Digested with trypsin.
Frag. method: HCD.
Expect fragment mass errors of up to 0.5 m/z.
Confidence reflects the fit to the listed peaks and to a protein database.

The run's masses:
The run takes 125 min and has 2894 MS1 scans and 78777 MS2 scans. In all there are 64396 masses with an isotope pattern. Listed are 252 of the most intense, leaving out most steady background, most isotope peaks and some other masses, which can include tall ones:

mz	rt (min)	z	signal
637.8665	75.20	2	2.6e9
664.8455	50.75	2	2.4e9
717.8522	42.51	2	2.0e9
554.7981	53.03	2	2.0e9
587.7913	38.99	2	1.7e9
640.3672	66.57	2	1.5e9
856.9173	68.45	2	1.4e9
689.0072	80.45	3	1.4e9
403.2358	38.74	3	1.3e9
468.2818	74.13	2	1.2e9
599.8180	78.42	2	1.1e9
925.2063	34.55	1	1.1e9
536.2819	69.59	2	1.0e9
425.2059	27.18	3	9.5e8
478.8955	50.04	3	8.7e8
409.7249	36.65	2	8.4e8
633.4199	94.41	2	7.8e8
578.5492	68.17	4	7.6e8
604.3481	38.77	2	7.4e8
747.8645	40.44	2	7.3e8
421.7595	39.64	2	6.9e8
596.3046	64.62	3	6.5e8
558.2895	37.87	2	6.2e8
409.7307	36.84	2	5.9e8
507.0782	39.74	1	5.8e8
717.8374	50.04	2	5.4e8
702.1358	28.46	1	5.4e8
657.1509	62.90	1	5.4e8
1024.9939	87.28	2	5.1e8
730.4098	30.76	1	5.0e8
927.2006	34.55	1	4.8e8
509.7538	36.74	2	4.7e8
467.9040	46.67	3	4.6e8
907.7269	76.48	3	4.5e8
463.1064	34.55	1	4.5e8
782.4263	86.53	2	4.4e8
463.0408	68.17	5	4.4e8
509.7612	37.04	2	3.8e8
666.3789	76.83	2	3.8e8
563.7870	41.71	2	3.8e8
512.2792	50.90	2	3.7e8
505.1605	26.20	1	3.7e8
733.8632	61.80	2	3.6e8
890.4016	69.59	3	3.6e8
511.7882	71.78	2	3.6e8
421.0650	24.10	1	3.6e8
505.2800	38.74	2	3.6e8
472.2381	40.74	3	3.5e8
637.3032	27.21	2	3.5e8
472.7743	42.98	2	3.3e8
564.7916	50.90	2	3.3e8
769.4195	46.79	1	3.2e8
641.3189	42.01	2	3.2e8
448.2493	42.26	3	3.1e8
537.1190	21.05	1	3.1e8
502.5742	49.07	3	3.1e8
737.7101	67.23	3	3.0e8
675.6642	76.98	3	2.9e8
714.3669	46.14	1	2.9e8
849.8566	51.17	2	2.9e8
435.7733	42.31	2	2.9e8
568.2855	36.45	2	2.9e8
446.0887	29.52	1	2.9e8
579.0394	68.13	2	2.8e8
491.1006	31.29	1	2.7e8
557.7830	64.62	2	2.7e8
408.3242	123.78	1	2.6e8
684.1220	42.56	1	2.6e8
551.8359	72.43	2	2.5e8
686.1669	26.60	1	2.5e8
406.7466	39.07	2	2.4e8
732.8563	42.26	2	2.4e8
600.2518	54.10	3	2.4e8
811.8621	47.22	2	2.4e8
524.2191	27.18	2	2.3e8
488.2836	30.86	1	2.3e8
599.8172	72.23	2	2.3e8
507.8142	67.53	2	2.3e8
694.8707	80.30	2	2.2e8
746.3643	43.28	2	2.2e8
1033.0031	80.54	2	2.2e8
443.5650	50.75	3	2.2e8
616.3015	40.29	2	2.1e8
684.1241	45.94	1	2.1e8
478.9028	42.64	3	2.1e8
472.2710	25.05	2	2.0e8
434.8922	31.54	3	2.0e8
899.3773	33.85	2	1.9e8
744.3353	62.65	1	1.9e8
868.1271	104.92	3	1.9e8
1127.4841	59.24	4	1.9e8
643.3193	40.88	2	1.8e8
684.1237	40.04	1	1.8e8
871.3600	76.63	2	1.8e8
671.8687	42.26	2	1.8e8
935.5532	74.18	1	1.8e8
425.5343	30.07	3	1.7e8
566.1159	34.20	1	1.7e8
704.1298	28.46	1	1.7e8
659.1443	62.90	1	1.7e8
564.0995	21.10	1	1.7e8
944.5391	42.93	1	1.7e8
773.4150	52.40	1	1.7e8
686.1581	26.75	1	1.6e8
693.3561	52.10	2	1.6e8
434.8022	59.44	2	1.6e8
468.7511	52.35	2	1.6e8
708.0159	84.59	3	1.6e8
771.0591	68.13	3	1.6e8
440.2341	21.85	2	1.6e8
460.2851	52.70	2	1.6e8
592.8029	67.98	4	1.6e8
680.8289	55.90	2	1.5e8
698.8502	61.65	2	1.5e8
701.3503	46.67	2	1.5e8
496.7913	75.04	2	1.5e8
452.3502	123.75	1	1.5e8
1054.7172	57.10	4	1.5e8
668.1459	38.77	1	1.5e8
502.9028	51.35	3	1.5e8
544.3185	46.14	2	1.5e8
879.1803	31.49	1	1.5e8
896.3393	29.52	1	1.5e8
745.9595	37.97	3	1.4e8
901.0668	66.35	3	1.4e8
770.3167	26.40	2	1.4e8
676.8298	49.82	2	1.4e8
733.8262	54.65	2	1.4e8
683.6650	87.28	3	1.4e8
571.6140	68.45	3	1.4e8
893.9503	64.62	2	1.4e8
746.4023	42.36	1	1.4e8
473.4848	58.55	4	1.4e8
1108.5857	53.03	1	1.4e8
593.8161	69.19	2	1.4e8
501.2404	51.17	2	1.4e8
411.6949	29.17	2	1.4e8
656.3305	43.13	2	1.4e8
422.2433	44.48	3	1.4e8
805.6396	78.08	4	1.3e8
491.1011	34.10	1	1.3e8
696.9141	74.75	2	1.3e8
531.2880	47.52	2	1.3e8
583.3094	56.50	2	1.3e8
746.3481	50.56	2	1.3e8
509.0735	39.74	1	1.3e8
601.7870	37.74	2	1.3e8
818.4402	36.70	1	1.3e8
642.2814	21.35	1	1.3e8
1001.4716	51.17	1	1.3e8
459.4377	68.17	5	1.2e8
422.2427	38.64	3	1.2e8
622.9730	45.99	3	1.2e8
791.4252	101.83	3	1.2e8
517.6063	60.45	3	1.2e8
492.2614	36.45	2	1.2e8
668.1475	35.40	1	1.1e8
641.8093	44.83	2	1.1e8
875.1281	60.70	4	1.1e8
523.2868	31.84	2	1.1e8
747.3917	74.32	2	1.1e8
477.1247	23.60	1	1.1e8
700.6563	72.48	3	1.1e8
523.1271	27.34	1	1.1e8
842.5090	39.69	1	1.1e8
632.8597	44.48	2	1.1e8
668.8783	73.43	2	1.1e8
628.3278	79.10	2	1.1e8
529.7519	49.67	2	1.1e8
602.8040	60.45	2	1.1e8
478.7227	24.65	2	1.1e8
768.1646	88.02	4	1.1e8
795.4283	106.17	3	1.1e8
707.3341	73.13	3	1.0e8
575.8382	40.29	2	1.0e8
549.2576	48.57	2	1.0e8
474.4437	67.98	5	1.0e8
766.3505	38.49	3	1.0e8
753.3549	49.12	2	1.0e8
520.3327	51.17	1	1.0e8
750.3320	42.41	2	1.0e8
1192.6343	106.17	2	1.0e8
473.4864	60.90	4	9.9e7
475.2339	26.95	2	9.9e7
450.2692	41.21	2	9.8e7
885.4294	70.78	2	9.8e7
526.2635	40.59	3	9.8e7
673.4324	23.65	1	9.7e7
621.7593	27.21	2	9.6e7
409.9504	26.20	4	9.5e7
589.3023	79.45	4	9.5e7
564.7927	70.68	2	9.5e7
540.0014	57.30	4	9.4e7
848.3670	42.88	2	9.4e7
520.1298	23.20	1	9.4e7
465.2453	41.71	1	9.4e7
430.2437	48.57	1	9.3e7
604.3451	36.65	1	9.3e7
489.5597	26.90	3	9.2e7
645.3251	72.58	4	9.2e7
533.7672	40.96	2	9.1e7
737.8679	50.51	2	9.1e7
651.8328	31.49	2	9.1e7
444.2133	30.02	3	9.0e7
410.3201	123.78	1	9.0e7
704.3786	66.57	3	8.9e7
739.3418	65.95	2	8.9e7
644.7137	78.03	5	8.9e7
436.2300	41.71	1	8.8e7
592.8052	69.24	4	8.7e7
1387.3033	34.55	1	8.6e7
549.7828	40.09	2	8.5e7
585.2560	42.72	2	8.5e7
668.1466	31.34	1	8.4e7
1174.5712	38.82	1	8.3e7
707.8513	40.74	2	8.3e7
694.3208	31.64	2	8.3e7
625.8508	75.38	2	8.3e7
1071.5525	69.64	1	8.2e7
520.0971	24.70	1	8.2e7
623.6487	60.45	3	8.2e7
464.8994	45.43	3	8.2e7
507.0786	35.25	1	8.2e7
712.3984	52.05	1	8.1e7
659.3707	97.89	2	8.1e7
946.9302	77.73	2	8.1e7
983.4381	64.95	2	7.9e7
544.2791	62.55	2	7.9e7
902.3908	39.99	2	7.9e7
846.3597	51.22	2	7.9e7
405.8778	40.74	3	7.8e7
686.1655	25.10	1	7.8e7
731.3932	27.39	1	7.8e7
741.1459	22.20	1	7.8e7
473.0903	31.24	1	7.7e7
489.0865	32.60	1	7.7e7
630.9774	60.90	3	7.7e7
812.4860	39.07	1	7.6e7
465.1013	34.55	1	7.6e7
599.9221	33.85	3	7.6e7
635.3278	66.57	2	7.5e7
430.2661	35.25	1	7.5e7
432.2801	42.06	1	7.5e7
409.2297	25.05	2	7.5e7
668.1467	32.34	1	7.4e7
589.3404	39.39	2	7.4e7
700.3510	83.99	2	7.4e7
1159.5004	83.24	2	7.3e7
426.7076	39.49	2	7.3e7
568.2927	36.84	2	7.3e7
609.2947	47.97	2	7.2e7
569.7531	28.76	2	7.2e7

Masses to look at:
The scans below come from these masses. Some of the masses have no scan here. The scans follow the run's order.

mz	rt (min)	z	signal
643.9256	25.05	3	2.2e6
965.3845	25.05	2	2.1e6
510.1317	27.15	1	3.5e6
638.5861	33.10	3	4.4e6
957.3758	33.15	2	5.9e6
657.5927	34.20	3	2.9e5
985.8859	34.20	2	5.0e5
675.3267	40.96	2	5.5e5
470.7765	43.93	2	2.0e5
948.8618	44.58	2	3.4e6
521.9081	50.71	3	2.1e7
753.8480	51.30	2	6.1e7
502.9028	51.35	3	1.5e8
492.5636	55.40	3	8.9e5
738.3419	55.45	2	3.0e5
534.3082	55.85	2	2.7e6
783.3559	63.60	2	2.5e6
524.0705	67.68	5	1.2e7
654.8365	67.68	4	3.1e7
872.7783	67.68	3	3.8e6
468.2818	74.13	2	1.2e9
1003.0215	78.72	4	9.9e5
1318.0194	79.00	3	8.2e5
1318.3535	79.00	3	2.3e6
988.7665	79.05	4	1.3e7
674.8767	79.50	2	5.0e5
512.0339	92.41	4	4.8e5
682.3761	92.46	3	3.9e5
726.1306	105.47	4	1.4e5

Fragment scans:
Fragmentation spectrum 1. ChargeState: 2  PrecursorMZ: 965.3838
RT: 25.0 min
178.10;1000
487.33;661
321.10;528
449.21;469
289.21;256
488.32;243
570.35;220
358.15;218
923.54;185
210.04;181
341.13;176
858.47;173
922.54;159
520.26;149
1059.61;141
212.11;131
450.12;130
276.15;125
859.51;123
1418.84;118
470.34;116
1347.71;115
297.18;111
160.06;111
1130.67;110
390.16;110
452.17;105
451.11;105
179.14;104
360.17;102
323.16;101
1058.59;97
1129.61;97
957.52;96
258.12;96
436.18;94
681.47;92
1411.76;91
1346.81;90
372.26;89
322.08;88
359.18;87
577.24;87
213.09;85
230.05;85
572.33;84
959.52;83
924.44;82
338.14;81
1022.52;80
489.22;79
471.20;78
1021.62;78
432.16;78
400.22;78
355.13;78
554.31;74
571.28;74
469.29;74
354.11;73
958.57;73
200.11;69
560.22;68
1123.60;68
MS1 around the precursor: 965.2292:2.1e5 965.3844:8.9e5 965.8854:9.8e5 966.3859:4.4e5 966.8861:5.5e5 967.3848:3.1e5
Best hit: C[Carbamidomethyl]C[Carbamidomethyl]QAGC[Carbamidomethyl]ATVC[Carbamidomethyl]QM[Oxidation]PNEK
Confidence: probable
Alternative assignments: none close
Annotation: 487.33 = y4, 321.10 = b2, 449.21 = b3, 488.32 = y4 M+1, 922.54 = y7, 520.26 = b4, 450.12 = b3 M+1, 276.15 = y2, 470.34 = y4-NH3, 390.16 = y3, 258.12 = y2-H2O, 372.26 = y3-H2O, 577.24 = b5, 1021.62 = y8, 432.16 = b3-NH3, 469.29 = y4-H2O, 560.22 = b5-NH3

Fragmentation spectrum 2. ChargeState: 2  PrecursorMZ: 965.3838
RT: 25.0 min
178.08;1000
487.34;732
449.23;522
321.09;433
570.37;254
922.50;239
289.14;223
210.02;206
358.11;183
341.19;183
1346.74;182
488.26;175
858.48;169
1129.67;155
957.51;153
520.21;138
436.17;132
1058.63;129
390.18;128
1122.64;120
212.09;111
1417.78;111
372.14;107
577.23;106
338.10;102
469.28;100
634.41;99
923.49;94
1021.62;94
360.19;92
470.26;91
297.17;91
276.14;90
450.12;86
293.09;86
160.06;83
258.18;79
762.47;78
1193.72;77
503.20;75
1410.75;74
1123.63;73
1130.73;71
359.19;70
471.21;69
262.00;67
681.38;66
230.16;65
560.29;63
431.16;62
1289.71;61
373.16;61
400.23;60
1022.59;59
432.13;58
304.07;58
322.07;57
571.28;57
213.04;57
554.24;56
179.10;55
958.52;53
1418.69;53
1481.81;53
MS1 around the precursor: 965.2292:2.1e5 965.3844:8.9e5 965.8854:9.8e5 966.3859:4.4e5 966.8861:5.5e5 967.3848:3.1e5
Same precursor as scan 1 and at about the same time. Shared peaks include that scan's b3, b4, b5, y2, y3, y4, y7 and y8.
Best hit: C[Carbamidomethyl]C[Carbamidomethyl]QAGC[Carbamidomethyl]ATVC[Carbamidomethyl]QM[Oxidation]PNEK
Confidence: probable
Alternative assignments: none close
Annotation: 487.34 = y4, 449.23 = b3, 321.09 = b2, 922.50 = y7, 488.26 = y4 M+1, 520.21 = b4, 390.18 = y3, 1122.64 = y9, 577.23 = b5, 469.28 = y4-H2O, 634.41 = y5, 923.49 = y7 M+1, 1021.62 = y8, 276.14 = y2, 450.12 = b3 M+1, 293.09 = a2, 258.18 = y2-H2O, 762.47 = y6, 1193.72 = y10, 503.20 = b4-NH3, 1410.75 = y12, 1123.63 = y9 M+1, 560.29 = b5-NH3, 431.16 = b3-H2O, 1022.59 = y8 M+1, 304.07 = b2-NH3, 1481.81 = y13

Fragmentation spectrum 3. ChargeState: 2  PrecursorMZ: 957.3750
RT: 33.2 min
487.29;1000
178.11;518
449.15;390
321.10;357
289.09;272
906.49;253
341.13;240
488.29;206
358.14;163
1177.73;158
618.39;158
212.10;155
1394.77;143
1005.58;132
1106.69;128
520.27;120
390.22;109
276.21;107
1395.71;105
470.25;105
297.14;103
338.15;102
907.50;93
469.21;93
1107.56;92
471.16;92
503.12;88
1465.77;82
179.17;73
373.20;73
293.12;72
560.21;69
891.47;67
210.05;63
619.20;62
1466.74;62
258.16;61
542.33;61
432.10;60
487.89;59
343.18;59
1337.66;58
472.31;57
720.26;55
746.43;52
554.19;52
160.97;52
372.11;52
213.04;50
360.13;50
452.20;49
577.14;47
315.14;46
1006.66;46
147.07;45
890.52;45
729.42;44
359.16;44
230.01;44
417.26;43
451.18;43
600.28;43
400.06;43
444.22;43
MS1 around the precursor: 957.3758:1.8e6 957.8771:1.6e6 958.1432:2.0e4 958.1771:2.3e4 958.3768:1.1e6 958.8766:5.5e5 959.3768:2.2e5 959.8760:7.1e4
Against scan 1, the neutral mass is about 16.02 Da lighter. The peaks in common include scan 1's b2, b3, b4, b5, y2, y3 and y4. Shifted by that mass: that scan's y7 to 906.49, y8 to 1005.58.
Best hit: C[Carbamidomethyl]C[Carbamidomethyl]QAGC[Carbamidomethyl]ATVC[Carbamidomethyl]QMPNEK
Confidence: secure
Alternative assignments: none close
Annotation: 487.29 = y4, 449.15 = b3, 321.10 = b2, 906.49 = y7, 1177.73 = y10, 618.39 = y5, 1394.77 = y12, 1005.58 = y8, 1106.69 = y9, 520.27 = b4, 390.22 = y3, 276.21 = y2, 1395.71 = y12 M+1, 470.25 = y4-NH3, 907.50 = y7 M+1, 469.21 = y4-H2O, 1107.56 = y9 M+1, 503.12 = b4-NH3, 1465.77 = y13, 373.20 = y3-NH3, 293.12 = a2, 560.21 = b5-NH3, 891.47 = b8-H2O, 619.20 = y5 M+1, 1466.74 = y13 M+1, 258.16 = y2-H2O, 432.10 = b3-NH3, 1337.66 = y11, 720.26 = b6-NH3, 746.43 = y6, 577.14 = b5, 1006.66 = y8 M+1, 147.07 = y1, 729.42 = y6-NH3, 600.28 = y5-H2O

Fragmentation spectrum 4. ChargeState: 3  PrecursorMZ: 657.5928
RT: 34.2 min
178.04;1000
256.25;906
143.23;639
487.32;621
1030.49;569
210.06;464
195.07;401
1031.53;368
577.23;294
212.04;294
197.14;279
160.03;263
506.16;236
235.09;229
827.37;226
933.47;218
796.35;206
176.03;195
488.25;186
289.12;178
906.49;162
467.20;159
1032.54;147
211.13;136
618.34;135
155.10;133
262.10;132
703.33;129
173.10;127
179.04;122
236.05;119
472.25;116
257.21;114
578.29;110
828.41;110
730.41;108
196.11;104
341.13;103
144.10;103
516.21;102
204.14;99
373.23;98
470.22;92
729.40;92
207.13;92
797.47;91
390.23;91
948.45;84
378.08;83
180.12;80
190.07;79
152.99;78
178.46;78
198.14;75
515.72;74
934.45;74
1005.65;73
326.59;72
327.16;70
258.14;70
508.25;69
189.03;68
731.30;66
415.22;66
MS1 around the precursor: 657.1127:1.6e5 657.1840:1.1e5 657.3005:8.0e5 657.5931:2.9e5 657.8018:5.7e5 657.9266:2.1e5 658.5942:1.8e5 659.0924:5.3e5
Against scan 3, the neutral mass is about 57.02 Da heavier. The peaks in common include scan 3's y3, y4, y5, y7 and y8. Moved by the same mass: scan 3's b2 to 378.08, b3 to 506.16, b4 to 577.23.
Best hit: [Carbamidomethyl]-C[Carbamidomethyl]C[Carbamidomethyl]QAGC[Carbamidomethyl]ATVC[Carbamidomethyl]QMPNEK
Confidence: probable
Alternative assignments: none close
Annotation: 487.32 = y4, 577.23 = b4, 506.16 = b3, 488.25 = y4 M+1, 906.49 = y7, 618.34 = y5, 578.29 = b4 M+1, 373.23 = y3-NH3, 470.22 = y4-NH3, 729.40 = y6-NH3, 390.23 = y3, 378.08 = b2, 190.07 = a1, 1005.65 = y8

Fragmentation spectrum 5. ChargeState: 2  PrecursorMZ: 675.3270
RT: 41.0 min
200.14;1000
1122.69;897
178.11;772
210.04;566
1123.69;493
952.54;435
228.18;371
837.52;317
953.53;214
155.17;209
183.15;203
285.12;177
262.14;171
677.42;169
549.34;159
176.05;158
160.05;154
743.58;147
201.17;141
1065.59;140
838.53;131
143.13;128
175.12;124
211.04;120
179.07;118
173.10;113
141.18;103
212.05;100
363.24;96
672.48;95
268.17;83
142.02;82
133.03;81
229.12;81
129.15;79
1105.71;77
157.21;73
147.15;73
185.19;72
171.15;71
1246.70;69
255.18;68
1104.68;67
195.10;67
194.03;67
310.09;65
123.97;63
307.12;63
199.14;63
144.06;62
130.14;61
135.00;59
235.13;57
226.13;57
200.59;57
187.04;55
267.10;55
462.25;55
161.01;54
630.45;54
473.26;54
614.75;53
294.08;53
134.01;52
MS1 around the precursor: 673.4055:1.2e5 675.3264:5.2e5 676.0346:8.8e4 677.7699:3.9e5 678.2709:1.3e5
Best hit: NIGLDC[Carbamidomethyl]QSVTSR
Confidence: secure
Alternative assignments: none close
Annotation: 200.14 = a2, 1122.69 = y10, 210.04 = b2-H2O, 1123.69 = y10 M+1, 952.54 = y8, 228.18 = b2, 837.52 = y7, 953.53 = y8 M+1, 285.12 = b3, 262.14 = y2, 677.42 = y6, 549.34 = y5, 1065.59 = y9, 838.53 = y7 M+1, 175.12 = y1, 363.24 = y3, 268.17 = b3-NH3, 157.21 = y1-H2O, 1104.68 = y10-H2O, 267.10 = b3-H2O, 462.25 = y4

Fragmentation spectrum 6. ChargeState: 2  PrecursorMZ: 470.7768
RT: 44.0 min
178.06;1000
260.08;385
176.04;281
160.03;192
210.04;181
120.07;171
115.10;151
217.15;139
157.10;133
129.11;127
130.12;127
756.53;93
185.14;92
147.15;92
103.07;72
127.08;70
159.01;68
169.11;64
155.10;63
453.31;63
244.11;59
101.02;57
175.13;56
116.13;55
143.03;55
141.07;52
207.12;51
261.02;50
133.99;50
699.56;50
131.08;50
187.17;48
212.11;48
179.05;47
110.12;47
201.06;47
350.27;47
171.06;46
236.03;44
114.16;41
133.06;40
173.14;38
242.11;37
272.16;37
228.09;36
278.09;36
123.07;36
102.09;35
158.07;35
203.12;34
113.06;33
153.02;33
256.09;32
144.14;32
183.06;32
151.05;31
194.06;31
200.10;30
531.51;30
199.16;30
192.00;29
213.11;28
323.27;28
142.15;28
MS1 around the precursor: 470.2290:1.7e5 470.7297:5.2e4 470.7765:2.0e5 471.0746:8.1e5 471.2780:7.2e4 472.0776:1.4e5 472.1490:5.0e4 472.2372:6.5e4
Best hit: SPGPASALLK
Confidence: secure
Alternative assignments: none close
Annotation: 260.08 = y2, 157.10 = a2, 129.11 = y1-H2O, 130.12 = y1-NH3, 756.53 = y8, 185.14 = b2, 147.15 = y1, 699.56 = y7, 242.11 = b3, 531.51 = y5

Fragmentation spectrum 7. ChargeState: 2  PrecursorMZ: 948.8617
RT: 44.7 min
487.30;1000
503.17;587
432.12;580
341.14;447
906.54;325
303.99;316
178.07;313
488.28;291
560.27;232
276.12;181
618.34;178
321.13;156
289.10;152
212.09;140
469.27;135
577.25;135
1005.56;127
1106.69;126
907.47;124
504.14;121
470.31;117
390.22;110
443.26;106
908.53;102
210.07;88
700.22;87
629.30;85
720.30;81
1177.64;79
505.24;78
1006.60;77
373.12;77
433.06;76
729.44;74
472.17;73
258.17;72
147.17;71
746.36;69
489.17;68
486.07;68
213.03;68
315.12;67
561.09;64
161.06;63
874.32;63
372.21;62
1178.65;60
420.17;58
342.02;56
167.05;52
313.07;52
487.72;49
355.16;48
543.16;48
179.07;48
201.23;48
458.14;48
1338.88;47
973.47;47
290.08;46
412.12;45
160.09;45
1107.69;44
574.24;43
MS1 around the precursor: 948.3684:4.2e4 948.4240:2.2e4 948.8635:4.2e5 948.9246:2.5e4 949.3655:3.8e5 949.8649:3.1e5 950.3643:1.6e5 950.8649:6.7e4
Against scan 3, this peptide measures about 17.03 Da lighter. The peaks in common include that scan's y3, y4, y5, y6, y7, y8, y9 and y10. Shifted by that mass: that scan's b3 to 432.12, b4 to 503.17, b5 to 560.27.
Best hit: C[Carbamidomethyl]C[Carbamidomethyl]Q[Ammonia-loss]AGC[Carbamidomethyl]ATVC[Carbamidomethyl]QMPNEK
Confidence: favoured
Alternative assignments: none close
Annotation: 487.30 = y4, 503.17 = b4, 432.12 = b3, 906.54 = y7, 560.27 = b5, 276.12 = y2, 618.34 = y5, 321.13 = b2, 469.27 = y4-H2O, 1005.56 = y8, 1106.69 = y9, 907.47 = y7 M+1, 504.14 = b4 M+1, 390.22 = y3, 720.30 = b6, 1177.64 = y10, 1006.60 = y8 M+1, 433.06 = b3 M+1, 729.44 = y6-NH3, 258.17 = y2-H2O, 147.17 = y1, 746.36 = y6, 486.07 = b4-NH3, 561.09 = b5 M+1, 874.32 = b8-H2O, 372.21 = y3-H2O, 1178.65 = y10 M+1, 543.16 = b5-NH3, 973.47 = b9-H2O, 1107.69 = y9 M+1

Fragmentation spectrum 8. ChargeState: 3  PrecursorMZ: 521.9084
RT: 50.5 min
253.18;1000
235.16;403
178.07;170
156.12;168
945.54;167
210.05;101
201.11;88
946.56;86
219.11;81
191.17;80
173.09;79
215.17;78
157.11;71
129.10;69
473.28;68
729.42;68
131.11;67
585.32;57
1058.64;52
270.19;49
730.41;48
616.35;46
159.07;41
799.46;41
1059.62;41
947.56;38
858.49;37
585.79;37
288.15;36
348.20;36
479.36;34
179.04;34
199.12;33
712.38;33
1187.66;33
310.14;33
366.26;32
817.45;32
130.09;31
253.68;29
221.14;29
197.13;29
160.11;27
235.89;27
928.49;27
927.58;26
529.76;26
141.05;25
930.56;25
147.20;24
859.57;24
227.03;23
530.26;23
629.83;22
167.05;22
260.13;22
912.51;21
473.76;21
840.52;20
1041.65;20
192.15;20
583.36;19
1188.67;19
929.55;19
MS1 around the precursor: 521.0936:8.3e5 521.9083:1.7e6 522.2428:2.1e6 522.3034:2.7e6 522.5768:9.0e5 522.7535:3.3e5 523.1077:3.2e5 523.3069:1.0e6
Best hit: not identified

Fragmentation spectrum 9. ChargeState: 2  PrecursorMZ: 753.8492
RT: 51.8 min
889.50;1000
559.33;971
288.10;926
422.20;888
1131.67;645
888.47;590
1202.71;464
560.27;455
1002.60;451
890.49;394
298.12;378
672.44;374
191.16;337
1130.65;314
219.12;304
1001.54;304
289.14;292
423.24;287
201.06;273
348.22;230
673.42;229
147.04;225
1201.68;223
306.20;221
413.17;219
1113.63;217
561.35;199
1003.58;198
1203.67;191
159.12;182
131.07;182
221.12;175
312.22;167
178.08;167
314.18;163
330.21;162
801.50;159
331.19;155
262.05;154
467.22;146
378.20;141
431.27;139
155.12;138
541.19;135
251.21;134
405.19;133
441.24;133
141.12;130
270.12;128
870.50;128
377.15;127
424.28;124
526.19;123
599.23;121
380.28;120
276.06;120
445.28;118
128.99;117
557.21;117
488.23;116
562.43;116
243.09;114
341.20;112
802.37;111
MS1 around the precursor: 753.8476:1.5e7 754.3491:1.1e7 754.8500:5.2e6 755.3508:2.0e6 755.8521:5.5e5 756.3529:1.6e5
Best hit: GTFAELSELHC[Carbamidomethyl]DK
Confidence: secure
Alternative assignments: none close
Annotation: 559.33 = y4, 422.20 = y3, 888.47 = y7, 560.27 = y4 M+1, 672.44 = y5, 1130.65 = y9, 1001.54 = y8, 423.24 = y3 M+1, 147.04 = y1, 1201.68 = y10, 306.20 = b3, 159.12 = b2, 131.07 = a2, 801.50 = y6, 405.19 = y3-NH3, 141.12 = b2-H2O, 377.15 = b4, 488.23 = b5-H2O

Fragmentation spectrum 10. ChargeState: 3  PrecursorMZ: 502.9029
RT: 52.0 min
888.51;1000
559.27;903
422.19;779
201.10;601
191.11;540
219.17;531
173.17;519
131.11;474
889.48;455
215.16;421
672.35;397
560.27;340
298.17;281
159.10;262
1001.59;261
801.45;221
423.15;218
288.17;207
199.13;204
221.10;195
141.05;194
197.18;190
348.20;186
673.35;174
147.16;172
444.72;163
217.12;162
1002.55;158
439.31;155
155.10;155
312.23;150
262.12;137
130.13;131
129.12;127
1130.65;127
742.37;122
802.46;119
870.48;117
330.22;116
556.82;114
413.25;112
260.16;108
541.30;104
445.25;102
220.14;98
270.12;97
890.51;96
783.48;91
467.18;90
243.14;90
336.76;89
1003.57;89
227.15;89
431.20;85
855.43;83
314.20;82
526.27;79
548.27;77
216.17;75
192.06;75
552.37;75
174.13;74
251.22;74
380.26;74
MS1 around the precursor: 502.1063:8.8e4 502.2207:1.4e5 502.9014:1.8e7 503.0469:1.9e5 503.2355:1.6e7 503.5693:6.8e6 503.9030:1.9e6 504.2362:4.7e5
The same neutral mass as scan 9, at another charge and at about the same time. Shared peaks include that scan's y1, y3, y4, y5, y6, y7, y8 and y9.
Best hit: GTFAELSELHC[Carbamidomethyl]DK
Confidence: secure
Alternative assignments: none close
Annotation: 888.51 = y7, 559.27 = y4, 422.19 = y3, 131.11 = a2, 889.48 = y7 M+1, 672.35 = y5, 560.27 = y4 M+1, 159.10 = b2, 1001.59 = y8, 801.45 = y6, 423.15 = y3 M+1, 288.17 = b3-H2O, 141.05 = b2-H2O, 673.35 = y5 M+1, 147.16 = y1, 444.72 = y7^2+, 1002.55 = y8 M+1, 262.12 = y2, 130.13 = y1-NH3, 129.12 = y1-H2O, 1130.65 = y9, 802.46 = y6 M+1, 556.82 = y9-H2O^2+, 541.30 = y4-H2O, 336.76 = y5^2+

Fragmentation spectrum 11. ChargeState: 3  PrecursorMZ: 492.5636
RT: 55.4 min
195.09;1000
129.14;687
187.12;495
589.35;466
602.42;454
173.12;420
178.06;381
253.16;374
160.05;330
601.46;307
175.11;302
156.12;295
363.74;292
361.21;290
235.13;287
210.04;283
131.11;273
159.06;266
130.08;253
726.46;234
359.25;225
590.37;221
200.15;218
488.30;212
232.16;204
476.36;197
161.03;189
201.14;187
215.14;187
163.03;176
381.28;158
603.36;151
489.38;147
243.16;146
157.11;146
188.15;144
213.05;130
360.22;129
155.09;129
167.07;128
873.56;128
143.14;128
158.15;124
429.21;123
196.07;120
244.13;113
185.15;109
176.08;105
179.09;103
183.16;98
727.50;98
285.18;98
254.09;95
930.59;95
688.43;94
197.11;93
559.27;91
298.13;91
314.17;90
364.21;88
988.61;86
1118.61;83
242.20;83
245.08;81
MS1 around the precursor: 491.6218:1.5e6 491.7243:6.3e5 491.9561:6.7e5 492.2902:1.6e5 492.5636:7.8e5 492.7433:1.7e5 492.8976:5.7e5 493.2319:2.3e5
Best hit: [Carbamidomethyl]-TSLEDFHLDEGR
Confidence: probable
Alternative assignments: none close
Annotation: 589.35 = y5, 175.11 = y1, 363.74 = y6^2+, 361.21 = y3, 131.11 = a1, 159.06 = b1, 726.46 = y6, 359.25 = b3, 590.37 = y5 M+1, 488.30 = b4, 232.16 = y2, 476.36 = y4, 215.14 = y2-NH3, 243.16 = y6^3+, 873.56 = y7, 727.50 = y6 M+1, 559.27 = y9^2+, 988.61 = y8

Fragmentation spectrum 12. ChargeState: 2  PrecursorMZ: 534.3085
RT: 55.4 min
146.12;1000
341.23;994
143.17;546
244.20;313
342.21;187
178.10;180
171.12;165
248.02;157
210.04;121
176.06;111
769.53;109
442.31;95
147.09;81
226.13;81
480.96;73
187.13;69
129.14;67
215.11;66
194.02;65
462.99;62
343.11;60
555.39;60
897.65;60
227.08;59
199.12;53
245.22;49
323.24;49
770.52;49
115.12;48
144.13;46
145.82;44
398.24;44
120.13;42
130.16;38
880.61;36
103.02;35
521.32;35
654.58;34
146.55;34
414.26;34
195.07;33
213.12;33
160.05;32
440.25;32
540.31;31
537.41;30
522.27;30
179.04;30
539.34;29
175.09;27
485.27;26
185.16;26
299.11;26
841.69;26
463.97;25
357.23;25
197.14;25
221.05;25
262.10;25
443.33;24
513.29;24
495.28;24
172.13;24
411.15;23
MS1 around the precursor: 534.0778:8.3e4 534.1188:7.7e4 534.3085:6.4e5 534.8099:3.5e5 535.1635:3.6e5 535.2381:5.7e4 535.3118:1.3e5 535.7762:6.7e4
Best hit: GLQDVLTPPK
Confidence: secure
Alternative assignments: none close
Annotation: 341.23 = y3, 143.17 = a2, 244.20 = y2, 171.12 = b2, 769.53 = y7, 442.31 = y4, 226.13 = y2-H2O, 129.14 = y1-H2O, 555.39 = y5, 323.24 = y3-H2O, 770.52 = y7 M+1, 414.26 = b4, 537.41 = y5-H2O, 485.27 = a5, 299.11 = b3, 443.33 = y4 M+1, 513.29 = b5, 495.28 = b5-H2O

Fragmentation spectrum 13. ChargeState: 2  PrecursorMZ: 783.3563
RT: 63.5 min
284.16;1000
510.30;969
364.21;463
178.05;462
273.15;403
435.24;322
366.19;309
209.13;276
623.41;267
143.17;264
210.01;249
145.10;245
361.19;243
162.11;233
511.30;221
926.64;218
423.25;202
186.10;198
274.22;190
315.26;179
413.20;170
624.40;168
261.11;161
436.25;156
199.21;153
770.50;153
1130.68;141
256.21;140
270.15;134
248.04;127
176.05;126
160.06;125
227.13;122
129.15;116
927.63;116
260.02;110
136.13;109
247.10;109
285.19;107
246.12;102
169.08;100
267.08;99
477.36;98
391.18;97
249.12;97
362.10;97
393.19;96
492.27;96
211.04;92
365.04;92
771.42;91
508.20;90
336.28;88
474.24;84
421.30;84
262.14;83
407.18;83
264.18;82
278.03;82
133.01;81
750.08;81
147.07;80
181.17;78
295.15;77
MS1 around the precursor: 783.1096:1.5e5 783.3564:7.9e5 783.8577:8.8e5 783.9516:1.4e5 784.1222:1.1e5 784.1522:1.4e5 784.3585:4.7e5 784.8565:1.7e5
Best hit: SGQYSC[Carbamidomethyl]IFLPEHAG
Confidence: secure
Alternative assignments: none close
Annotation: 284.16 = y3, 510.30 = y5, 273.15 = b3, 623.41 = y6, 145.10 = b2, 511.30 = y5 M+1, 413.20 = y4, 436.25 = b4, 770.50 = y7, 1130.68 = y10, 256.21 = b3-NH3, 129.15 = y2-H2O, 136.13 = Imm-Y, 492.27 = y5-H2O, 771.42 = y7 M+1, 147.07 = y2

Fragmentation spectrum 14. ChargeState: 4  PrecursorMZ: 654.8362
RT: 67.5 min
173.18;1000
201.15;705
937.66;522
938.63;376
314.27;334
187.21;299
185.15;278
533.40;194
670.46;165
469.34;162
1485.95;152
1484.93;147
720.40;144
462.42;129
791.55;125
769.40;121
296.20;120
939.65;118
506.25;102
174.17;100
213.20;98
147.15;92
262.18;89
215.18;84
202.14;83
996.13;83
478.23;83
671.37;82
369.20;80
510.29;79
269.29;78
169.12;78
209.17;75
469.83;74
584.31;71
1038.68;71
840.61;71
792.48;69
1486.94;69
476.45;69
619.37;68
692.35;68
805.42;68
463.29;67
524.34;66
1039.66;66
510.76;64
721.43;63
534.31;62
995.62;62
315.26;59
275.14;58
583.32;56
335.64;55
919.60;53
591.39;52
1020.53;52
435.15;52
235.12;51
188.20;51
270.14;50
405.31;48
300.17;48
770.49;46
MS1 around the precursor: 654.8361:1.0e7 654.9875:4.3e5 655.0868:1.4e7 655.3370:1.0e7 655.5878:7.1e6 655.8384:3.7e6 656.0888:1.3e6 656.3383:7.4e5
Best hit: SLLVTLAC[Carbamidomethyl]HHPSDFTPAVHASLDK
Confidence: secure
Alternative assignments: none close
Annotation: 173.18 = a2, 201.15 = b2, 937.66 = y9, 938.63 = y9 M+1, 314.27 = b3, 533.40 = y5, 670.46 = y6, 469.34 = y9^2+, 1485.95 = y14 M+1, 1484.93 = y14, 462.42 = y4, 769.40 = y7, 296.20 = b3-H2O, 147.15 = y1, 262.18 = y2, 478.23 = b13^3+, 671.37 = y6 M+1, 1038.68 = y10, 534.31 = y5 M+1, 919.60 = y9-H2O, 1020.53 = y10-H2O, 770.49 = y7 M+1

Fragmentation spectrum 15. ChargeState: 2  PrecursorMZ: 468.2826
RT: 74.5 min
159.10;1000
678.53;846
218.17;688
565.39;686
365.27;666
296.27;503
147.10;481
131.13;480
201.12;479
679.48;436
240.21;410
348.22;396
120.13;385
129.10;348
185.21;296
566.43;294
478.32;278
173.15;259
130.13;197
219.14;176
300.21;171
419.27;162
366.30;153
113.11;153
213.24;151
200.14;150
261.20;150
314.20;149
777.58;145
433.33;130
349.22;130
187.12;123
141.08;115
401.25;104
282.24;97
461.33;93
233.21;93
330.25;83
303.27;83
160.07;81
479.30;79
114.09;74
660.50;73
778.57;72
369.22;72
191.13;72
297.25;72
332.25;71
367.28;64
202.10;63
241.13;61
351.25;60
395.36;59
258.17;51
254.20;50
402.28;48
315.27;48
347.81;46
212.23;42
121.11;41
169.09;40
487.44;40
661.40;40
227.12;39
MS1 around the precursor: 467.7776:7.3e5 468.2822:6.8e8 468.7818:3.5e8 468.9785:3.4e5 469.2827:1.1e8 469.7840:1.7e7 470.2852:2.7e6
Best hit: ASVISLFAK
Confidence: uncertain
Alternative assignments: ASVLSLFAK, uncertain
Leucine and isoleucine cannot be told apart here.
Annotation (best match): 159.10 = b2, 678.53 = y6, 218.17 = y2, 565.39 = y5, 365.27 = y3, 147.10 = y1, 131.13 = a2, 201.12 = y2-NH3, 679.48 = y6 M+1, 348.22 = y3-NH3, 120.13 = Imm-F, 129.10 = y1-H2O, 566.43 = y5 M+1, 478.32 = y4, 366.30 = y3 M+1, 200.14 = y2-H2O, 777.58 = y7, 141.08 = b2-H2O, 461.33 = y4-NH3, 479.30 = y4 M+1, 660.50 = y6-H2O, 778.57 = y7 M+1, 258.17 = b3

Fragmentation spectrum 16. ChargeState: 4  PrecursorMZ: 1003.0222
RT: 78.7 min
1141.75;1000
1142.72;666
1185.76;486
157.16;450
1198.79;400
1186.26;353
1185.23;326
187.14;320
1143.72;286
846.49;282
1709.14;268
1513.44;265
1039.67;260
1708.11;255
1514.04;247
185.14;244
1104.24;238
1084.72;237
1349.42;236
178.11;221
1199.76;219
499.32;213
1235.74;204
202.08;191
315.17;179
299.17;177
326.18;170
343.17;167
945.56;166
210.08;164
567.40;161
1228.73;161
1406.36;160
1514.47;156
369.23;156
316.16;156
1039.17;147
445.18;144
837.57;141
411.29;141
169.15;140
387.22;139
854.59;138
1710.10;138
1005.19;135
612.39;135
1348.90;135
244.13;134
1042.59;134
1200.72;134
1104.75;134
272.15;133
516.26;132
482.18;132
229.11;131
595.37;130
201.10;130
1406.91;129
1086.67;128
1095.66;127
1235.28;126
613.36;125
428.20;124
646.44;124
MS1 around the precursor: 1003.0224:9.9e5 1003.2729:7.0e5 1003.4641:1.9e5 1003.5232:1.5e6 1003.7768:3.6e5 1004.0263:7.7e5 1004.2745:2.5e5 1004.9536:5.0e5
Best hit: AISNNEADAVTLDGGLVYEAGLKPNNLKPVVAEFH[Carbamidomethyl]GTK
Confidence: outside chance
Alternative assignments: none close
Annotation: 1141.75 = y10, 1142.72 = y10 M+1, 157.16 = a2, 1185.23 = y21^2+, 846.49 = y7, 1709.14 = y15 M+1, 1708.11 = y15, 185.14 = b2, 499.32 = y4, 945.56 = y8, 369.23 = b4-NH3, 1039.17 = y19^2+, 854.59 = y15^2+, 612.39 = b6-NH3, 244.13 = a3, 272.15 = b3, 1086.67 = b11, 646.44 = y5

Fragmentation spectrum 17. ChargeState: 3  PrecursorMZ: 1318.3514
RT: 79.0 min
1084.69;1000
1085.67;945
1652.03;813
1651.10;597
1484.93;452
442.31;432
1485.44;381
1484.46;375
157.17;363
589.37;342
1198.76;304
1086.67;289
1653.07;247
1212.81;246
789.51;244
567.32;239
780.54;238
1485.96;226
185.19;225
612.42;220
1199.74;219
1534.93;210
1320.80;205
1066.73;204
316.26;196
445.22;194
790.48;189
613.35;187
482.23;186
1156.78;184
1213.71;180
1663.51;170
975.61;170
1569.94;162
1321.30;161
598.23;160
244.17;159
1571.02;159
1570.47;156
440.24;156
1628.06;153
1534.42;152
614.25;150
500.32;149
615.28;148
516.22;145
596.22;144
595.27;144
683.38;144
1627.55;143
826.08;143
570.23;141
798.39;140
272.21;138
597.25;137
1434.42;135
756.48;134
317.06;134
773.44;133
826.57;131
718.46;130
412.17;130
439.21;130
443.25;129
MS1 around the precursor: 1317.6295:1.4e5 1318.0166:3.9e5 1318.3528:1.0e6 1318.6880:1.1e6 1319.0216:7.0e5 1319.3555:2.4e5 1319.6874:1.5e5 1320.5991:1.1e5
Best hit: AISNNEADAVTLDGGLVYEAGLKPN[Deamidated]NLKPVVAEFHGTK
Confidence: uncertain
Alternative assignments: AISNNEADAVTLDGGLVYEAGLKPNN[Deamidated]LKPVVAEFHGTK, uncertain
Same sequence; the site is what is uncertain.
Annotation (best match): 1084.69 = y10, 1652.03 = y15, 1484.93 = y28^2+, 442.31 = y4, 157.17 = a2, 589.37 = y5, 1653.07 = y15 M+1, 1212.81 = y11, 789.51 = y7, 185.19 = b2, 612.42 = b6-NH3, 1066.73 = y20-H2O^2+ or y10-H2O, 1213.71 = y11 M+1, 975.61 = y18^2+, 1569.94 = y30^2+, 1534.42 = y29^2+, 500.32 = b5, 683.38 = b7-NH3, 1627.55 = y31^2+, 798.39 = b8-NH3, 272.21 = b3, 1434.42 = y27^2+, 826.57 = y15^2+, 718.46 = y6, 443.25 = y4 M+1

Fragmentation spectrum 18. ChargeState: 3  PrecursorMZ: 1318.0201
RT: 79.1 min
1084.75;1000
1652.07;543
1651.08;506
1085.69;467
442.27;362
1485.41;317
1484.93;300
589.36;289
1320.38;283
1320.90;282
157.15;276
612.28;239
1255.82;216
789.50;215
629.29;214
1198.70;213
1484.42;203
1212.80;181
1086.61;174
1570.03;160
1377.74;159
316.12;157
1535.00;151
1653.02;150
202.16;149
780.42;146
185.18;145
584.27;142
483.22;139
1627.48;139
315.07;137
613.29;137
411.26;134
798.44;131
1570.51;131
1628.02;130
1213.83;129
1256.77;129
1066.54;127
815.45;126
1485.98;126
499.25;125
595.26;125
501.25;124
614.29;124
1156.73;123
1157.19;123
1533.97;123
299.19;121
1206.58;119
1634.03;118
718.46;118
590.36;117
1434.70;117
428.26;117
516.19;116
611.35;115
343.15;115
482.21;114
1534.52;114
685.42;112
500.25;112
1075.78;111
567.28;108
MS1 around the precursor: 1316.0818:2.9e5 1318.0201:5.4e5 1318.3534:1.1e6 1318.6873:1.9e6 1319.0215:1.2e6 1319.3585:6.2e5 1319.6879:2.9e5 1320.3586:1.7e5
Best hit: AISNNEADAVTLDGGLVYEAGLKPNNLKPVVAEFHGTK
Confidence: probable
Alternative assignments: none close
Annotation: 1084.75 = y10, 1652.07 = y15 M+1, 1651.08 = y15, 1085.69 = y10 M+1, 442.27 = y4, 589.36 = y5, 157.15 = a2, 612.28 = b6-NH3, 789.50 = y7, 629.29 = b6, 1484.42 = y28^2+, 1212.80 = y11, 185.18 = b2, 483.22 = b5-NH3, 798.44 = b8-NH3, 1213.83 = y11 M+1, 815.45 = b8, 1156.73 = y21^2+, 1533.97 = y29^2+, 1206.58 = y22^2+, 1634.03 = y15-NH3, 718.46 = y6, 590.36 = y5 M+1, 1434.70 = b28^2+, 611.35 = b6-H2O

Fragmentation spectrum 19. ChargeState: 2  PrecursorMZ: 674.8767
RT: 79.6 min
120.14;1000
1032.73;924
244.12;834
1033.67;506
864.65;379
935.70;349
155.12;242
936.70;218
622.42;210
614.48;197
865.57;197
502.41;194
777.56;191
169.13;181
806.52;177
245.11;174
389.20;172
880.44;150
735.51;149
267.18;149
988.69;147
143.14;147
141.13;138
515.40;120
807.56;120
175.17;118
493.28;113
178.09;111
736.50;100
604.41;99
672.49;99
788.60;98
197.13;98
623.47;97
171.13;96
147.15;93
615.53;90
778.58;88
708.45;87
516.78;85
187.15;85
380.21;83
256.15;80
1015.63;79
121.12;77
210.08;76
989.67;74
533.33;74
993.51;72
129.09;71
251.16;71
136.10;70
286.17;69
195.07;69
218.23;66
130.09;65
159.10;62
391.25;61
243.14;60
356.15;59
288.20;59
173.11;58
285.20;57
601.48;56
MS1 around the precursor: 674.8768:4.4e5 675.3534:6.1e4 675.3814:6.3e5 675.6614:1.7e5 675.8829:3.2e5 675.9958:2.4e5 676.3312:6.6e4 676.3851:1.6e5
Best hit: ELLHELALSVPGA
Confidence: secure
Alternative assignments: none close
Annotation: 244.12 = y3, 622.42 = b5, 614.48 = y7, 806.52 = b7, 735.51 = b6, 988.69 = b9-H2O, 807.56 = b7 M+1, 493.28 = b4, 604.41 = b5-H2O, 788.60 = b7-H2O, 623.47 = b5 M+1, 147.15 = y2, 615.53 = y7 M+1, 989.67 = b9-H2O M+1, 993.51 = y10, 129.09 = y2-H2O, 243.14 = b2, 601.48 = y12-H2O^2+

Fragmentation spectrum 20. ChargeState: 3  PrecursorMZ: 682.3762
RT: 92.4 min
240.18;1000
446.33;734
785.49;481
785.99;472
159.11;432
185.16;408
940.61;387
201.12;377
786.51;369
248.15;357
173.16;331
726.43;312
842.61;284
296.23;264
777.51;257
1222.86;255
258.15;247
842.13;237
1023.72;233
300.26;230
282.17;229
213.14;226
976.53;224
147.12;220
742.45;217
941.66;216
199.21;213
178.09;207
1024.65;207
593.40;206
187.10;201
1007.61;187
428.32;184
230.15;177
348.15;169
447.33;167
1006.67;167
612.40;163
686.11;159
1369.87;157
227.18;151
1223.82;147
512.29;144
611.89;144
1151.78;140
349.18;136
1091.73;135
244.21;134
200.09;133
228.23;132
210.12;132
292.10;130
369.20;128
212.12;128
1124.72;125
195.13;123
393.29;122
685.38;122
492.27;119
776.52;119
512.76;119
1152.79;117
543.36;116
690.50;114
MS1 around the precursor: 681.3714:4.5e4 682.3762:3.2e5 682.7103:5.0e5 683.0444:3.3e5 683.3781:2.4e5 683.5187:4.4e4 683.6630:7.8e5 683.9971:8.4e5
Best hit: HRVSQLSSQYLALSNLTK
Confidence: secure
Alternative assignments: none close
Annotation: 785.99 = b14^2+, 248.15 = y2, 1023.72 = b9, 147.12 = y1, 742.45 = b13^2+, 230.15 = y2-H2O, 686.11 = b12^2+, 393.29 = b3, 512.76 = b9^2+

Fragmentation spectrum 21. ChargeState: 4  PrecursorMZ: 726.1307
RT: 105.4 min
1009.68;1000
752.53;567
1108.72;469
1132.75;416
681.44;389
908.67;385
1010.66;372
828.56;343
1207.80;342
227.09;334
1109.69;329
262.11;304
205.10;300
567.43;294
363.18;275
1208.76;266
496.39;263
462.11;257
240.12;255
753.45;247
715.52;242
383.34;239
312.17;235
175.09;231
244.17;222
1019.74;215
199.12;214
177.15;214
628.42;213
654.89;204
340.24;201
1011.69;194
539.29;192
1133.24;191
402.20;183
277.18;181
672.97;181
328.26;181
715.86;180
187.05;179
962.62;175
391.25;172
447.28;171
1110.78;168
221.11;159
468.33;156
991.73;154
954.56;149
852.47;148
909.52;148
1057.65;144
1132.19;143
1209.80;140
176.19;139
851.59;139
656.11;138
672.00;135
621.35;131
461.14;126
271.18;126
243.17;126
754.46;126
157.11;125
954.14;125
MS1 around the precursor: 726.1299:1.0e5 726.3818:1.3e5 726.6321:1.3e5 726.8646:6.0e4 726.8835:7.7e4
Best hit: FGGEFTPELQANFQKVVTGVANALAHR
Confidence: secure
Alternative assignments: none close
Annotation: 1009.68 = y10, 752.53 = y7, 1108.72 = y11, 681.44 = y6, 908.67 = y9, 1010.66 = y10 M+1, 1207.80 = y12, 1109.69 = y11 M+1, 262.11 = b3, 205.10 = b2, 567.43 = y5, 1208.76 = y12 M+1, 496.39 = y4, 753.45 = y7 M+1, 383.34 = y3, 312.17 = y2, 175.09 = y1, 244.17 = b3-H2O, 177.15 = a2, 962.62 = y18^2+, 391.25 = b4, 909.52 = y9 M+1, 1132.19 = y21^2+, 851.59 = y8, 621.35 = b6-H2O

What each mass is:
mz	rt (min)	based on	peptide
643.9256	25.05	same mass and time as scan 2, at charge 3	C[Carbamidomethyl]C[Carbamidomethyl]QAGC[Carbamidomethyl]ATVC[Carbamidomethyl]QM[Oxidation]PNEK
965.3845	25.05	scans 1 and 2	C[Carbamidomethyl]C[Carbamidomethyl]QAGC[Carbamidomethyl]ATVC[Carbamidomethyl]QM[Oxidation]PNEK
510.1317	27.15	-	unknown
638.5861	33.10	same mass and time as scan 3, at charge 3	C[Carbamidomethyl]C[Carbamidomethyl]QAGC[Carbamidomethyl]ATVC[Carbamidomethyl]QMPNEK
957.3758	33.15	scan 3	C[Carbamidomethyl]C[Carbamidomethyl]QAGC[Carbamidomethyl]ATVC[Carbamidomethyl]QMPNEK
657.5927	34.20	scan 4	[Carbamidomethyl]-C[Carbamidomethyl]C[Carbamidomethyl]QAGC[Carbamidomethyl]ATVC[Carbamidomethyl]QMPNEK
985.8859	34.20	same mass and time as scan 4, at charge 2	[Carbamidomethyl]-C[Carbamidomethyl]C[Carbamidomethyl]QAGC[Carbamidomethyl]ATVC[Carbamidomethyl]QMPNEK
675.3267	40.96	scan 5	NIGLDC[Carbamidomethyl]QSVTSR
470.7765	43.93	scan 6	SPGPASALLK
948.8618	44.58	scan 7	C[Carbamidomethyl]C[Carbamidomethyl]Q[Ammonia-loss]AGC[Carbamidomethyl]ATVC[Carbamidomethyl]QMPNEK (uncertain)
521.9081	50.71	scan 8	unknown
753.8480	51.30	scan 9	GTFAELSELHC[Carbamidomethyl]DK
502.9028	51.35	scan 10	GTFAELSELHC[Carbamidomethyl]DK
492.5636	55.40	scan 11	[Carbamidomethyl]-TSLEDFHLDEGR
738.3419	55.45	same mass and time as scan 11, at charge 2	[Carbamidomethyl]-TSLEDFHLDEGR
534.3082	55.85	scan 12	GLQDVLTPPK
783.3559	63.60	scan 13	SGQYSC[Carbamidomethyl]IFLPEHAG
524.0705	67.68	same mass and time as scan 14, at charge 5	SLLVTLAC[Carbamidomethyl]HHPSDFTPAVHASLDK
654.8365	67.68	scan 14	SLLVTLAC[Carbamidomethyl]HHPSDFTPAVHASLDK
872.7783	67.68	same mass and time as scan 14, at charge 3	SLLVTLAC[Carbamidomethyl]HHPSDFTPAVHASLDK
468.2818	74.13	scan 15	ASVISLFAK (I or L uncertain)
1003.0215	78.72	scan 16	AISNNEADAVTLDGGLVYEAGLKPNNLKPVVAEFH[Carbamidomethyl]GTK (only a guess)
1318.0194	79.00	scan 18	AISNNEADAVTLDGGLVYEAGLKPNNLKPVVAEFHGTK
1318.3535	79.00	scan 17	AISNNEADAVTLDGGLVYEAGLKPN[Deamidated]NLKPVVAEFHGTK (only a guess)
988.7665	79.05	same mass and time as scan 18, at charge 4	AISNNEADAVTLDGGLVYEAGLKPNNLKPVVAEFHGTK
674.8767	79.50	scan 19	ELLHELALSVPGA
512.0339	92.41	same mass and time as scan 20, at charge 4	HRVSQLSSQYLALSNLTK
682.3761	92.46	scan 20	HRVSQLSSQYLALSNLTK
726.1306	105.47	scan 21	FGGEFTPELQANFQKVVTGVANALAHR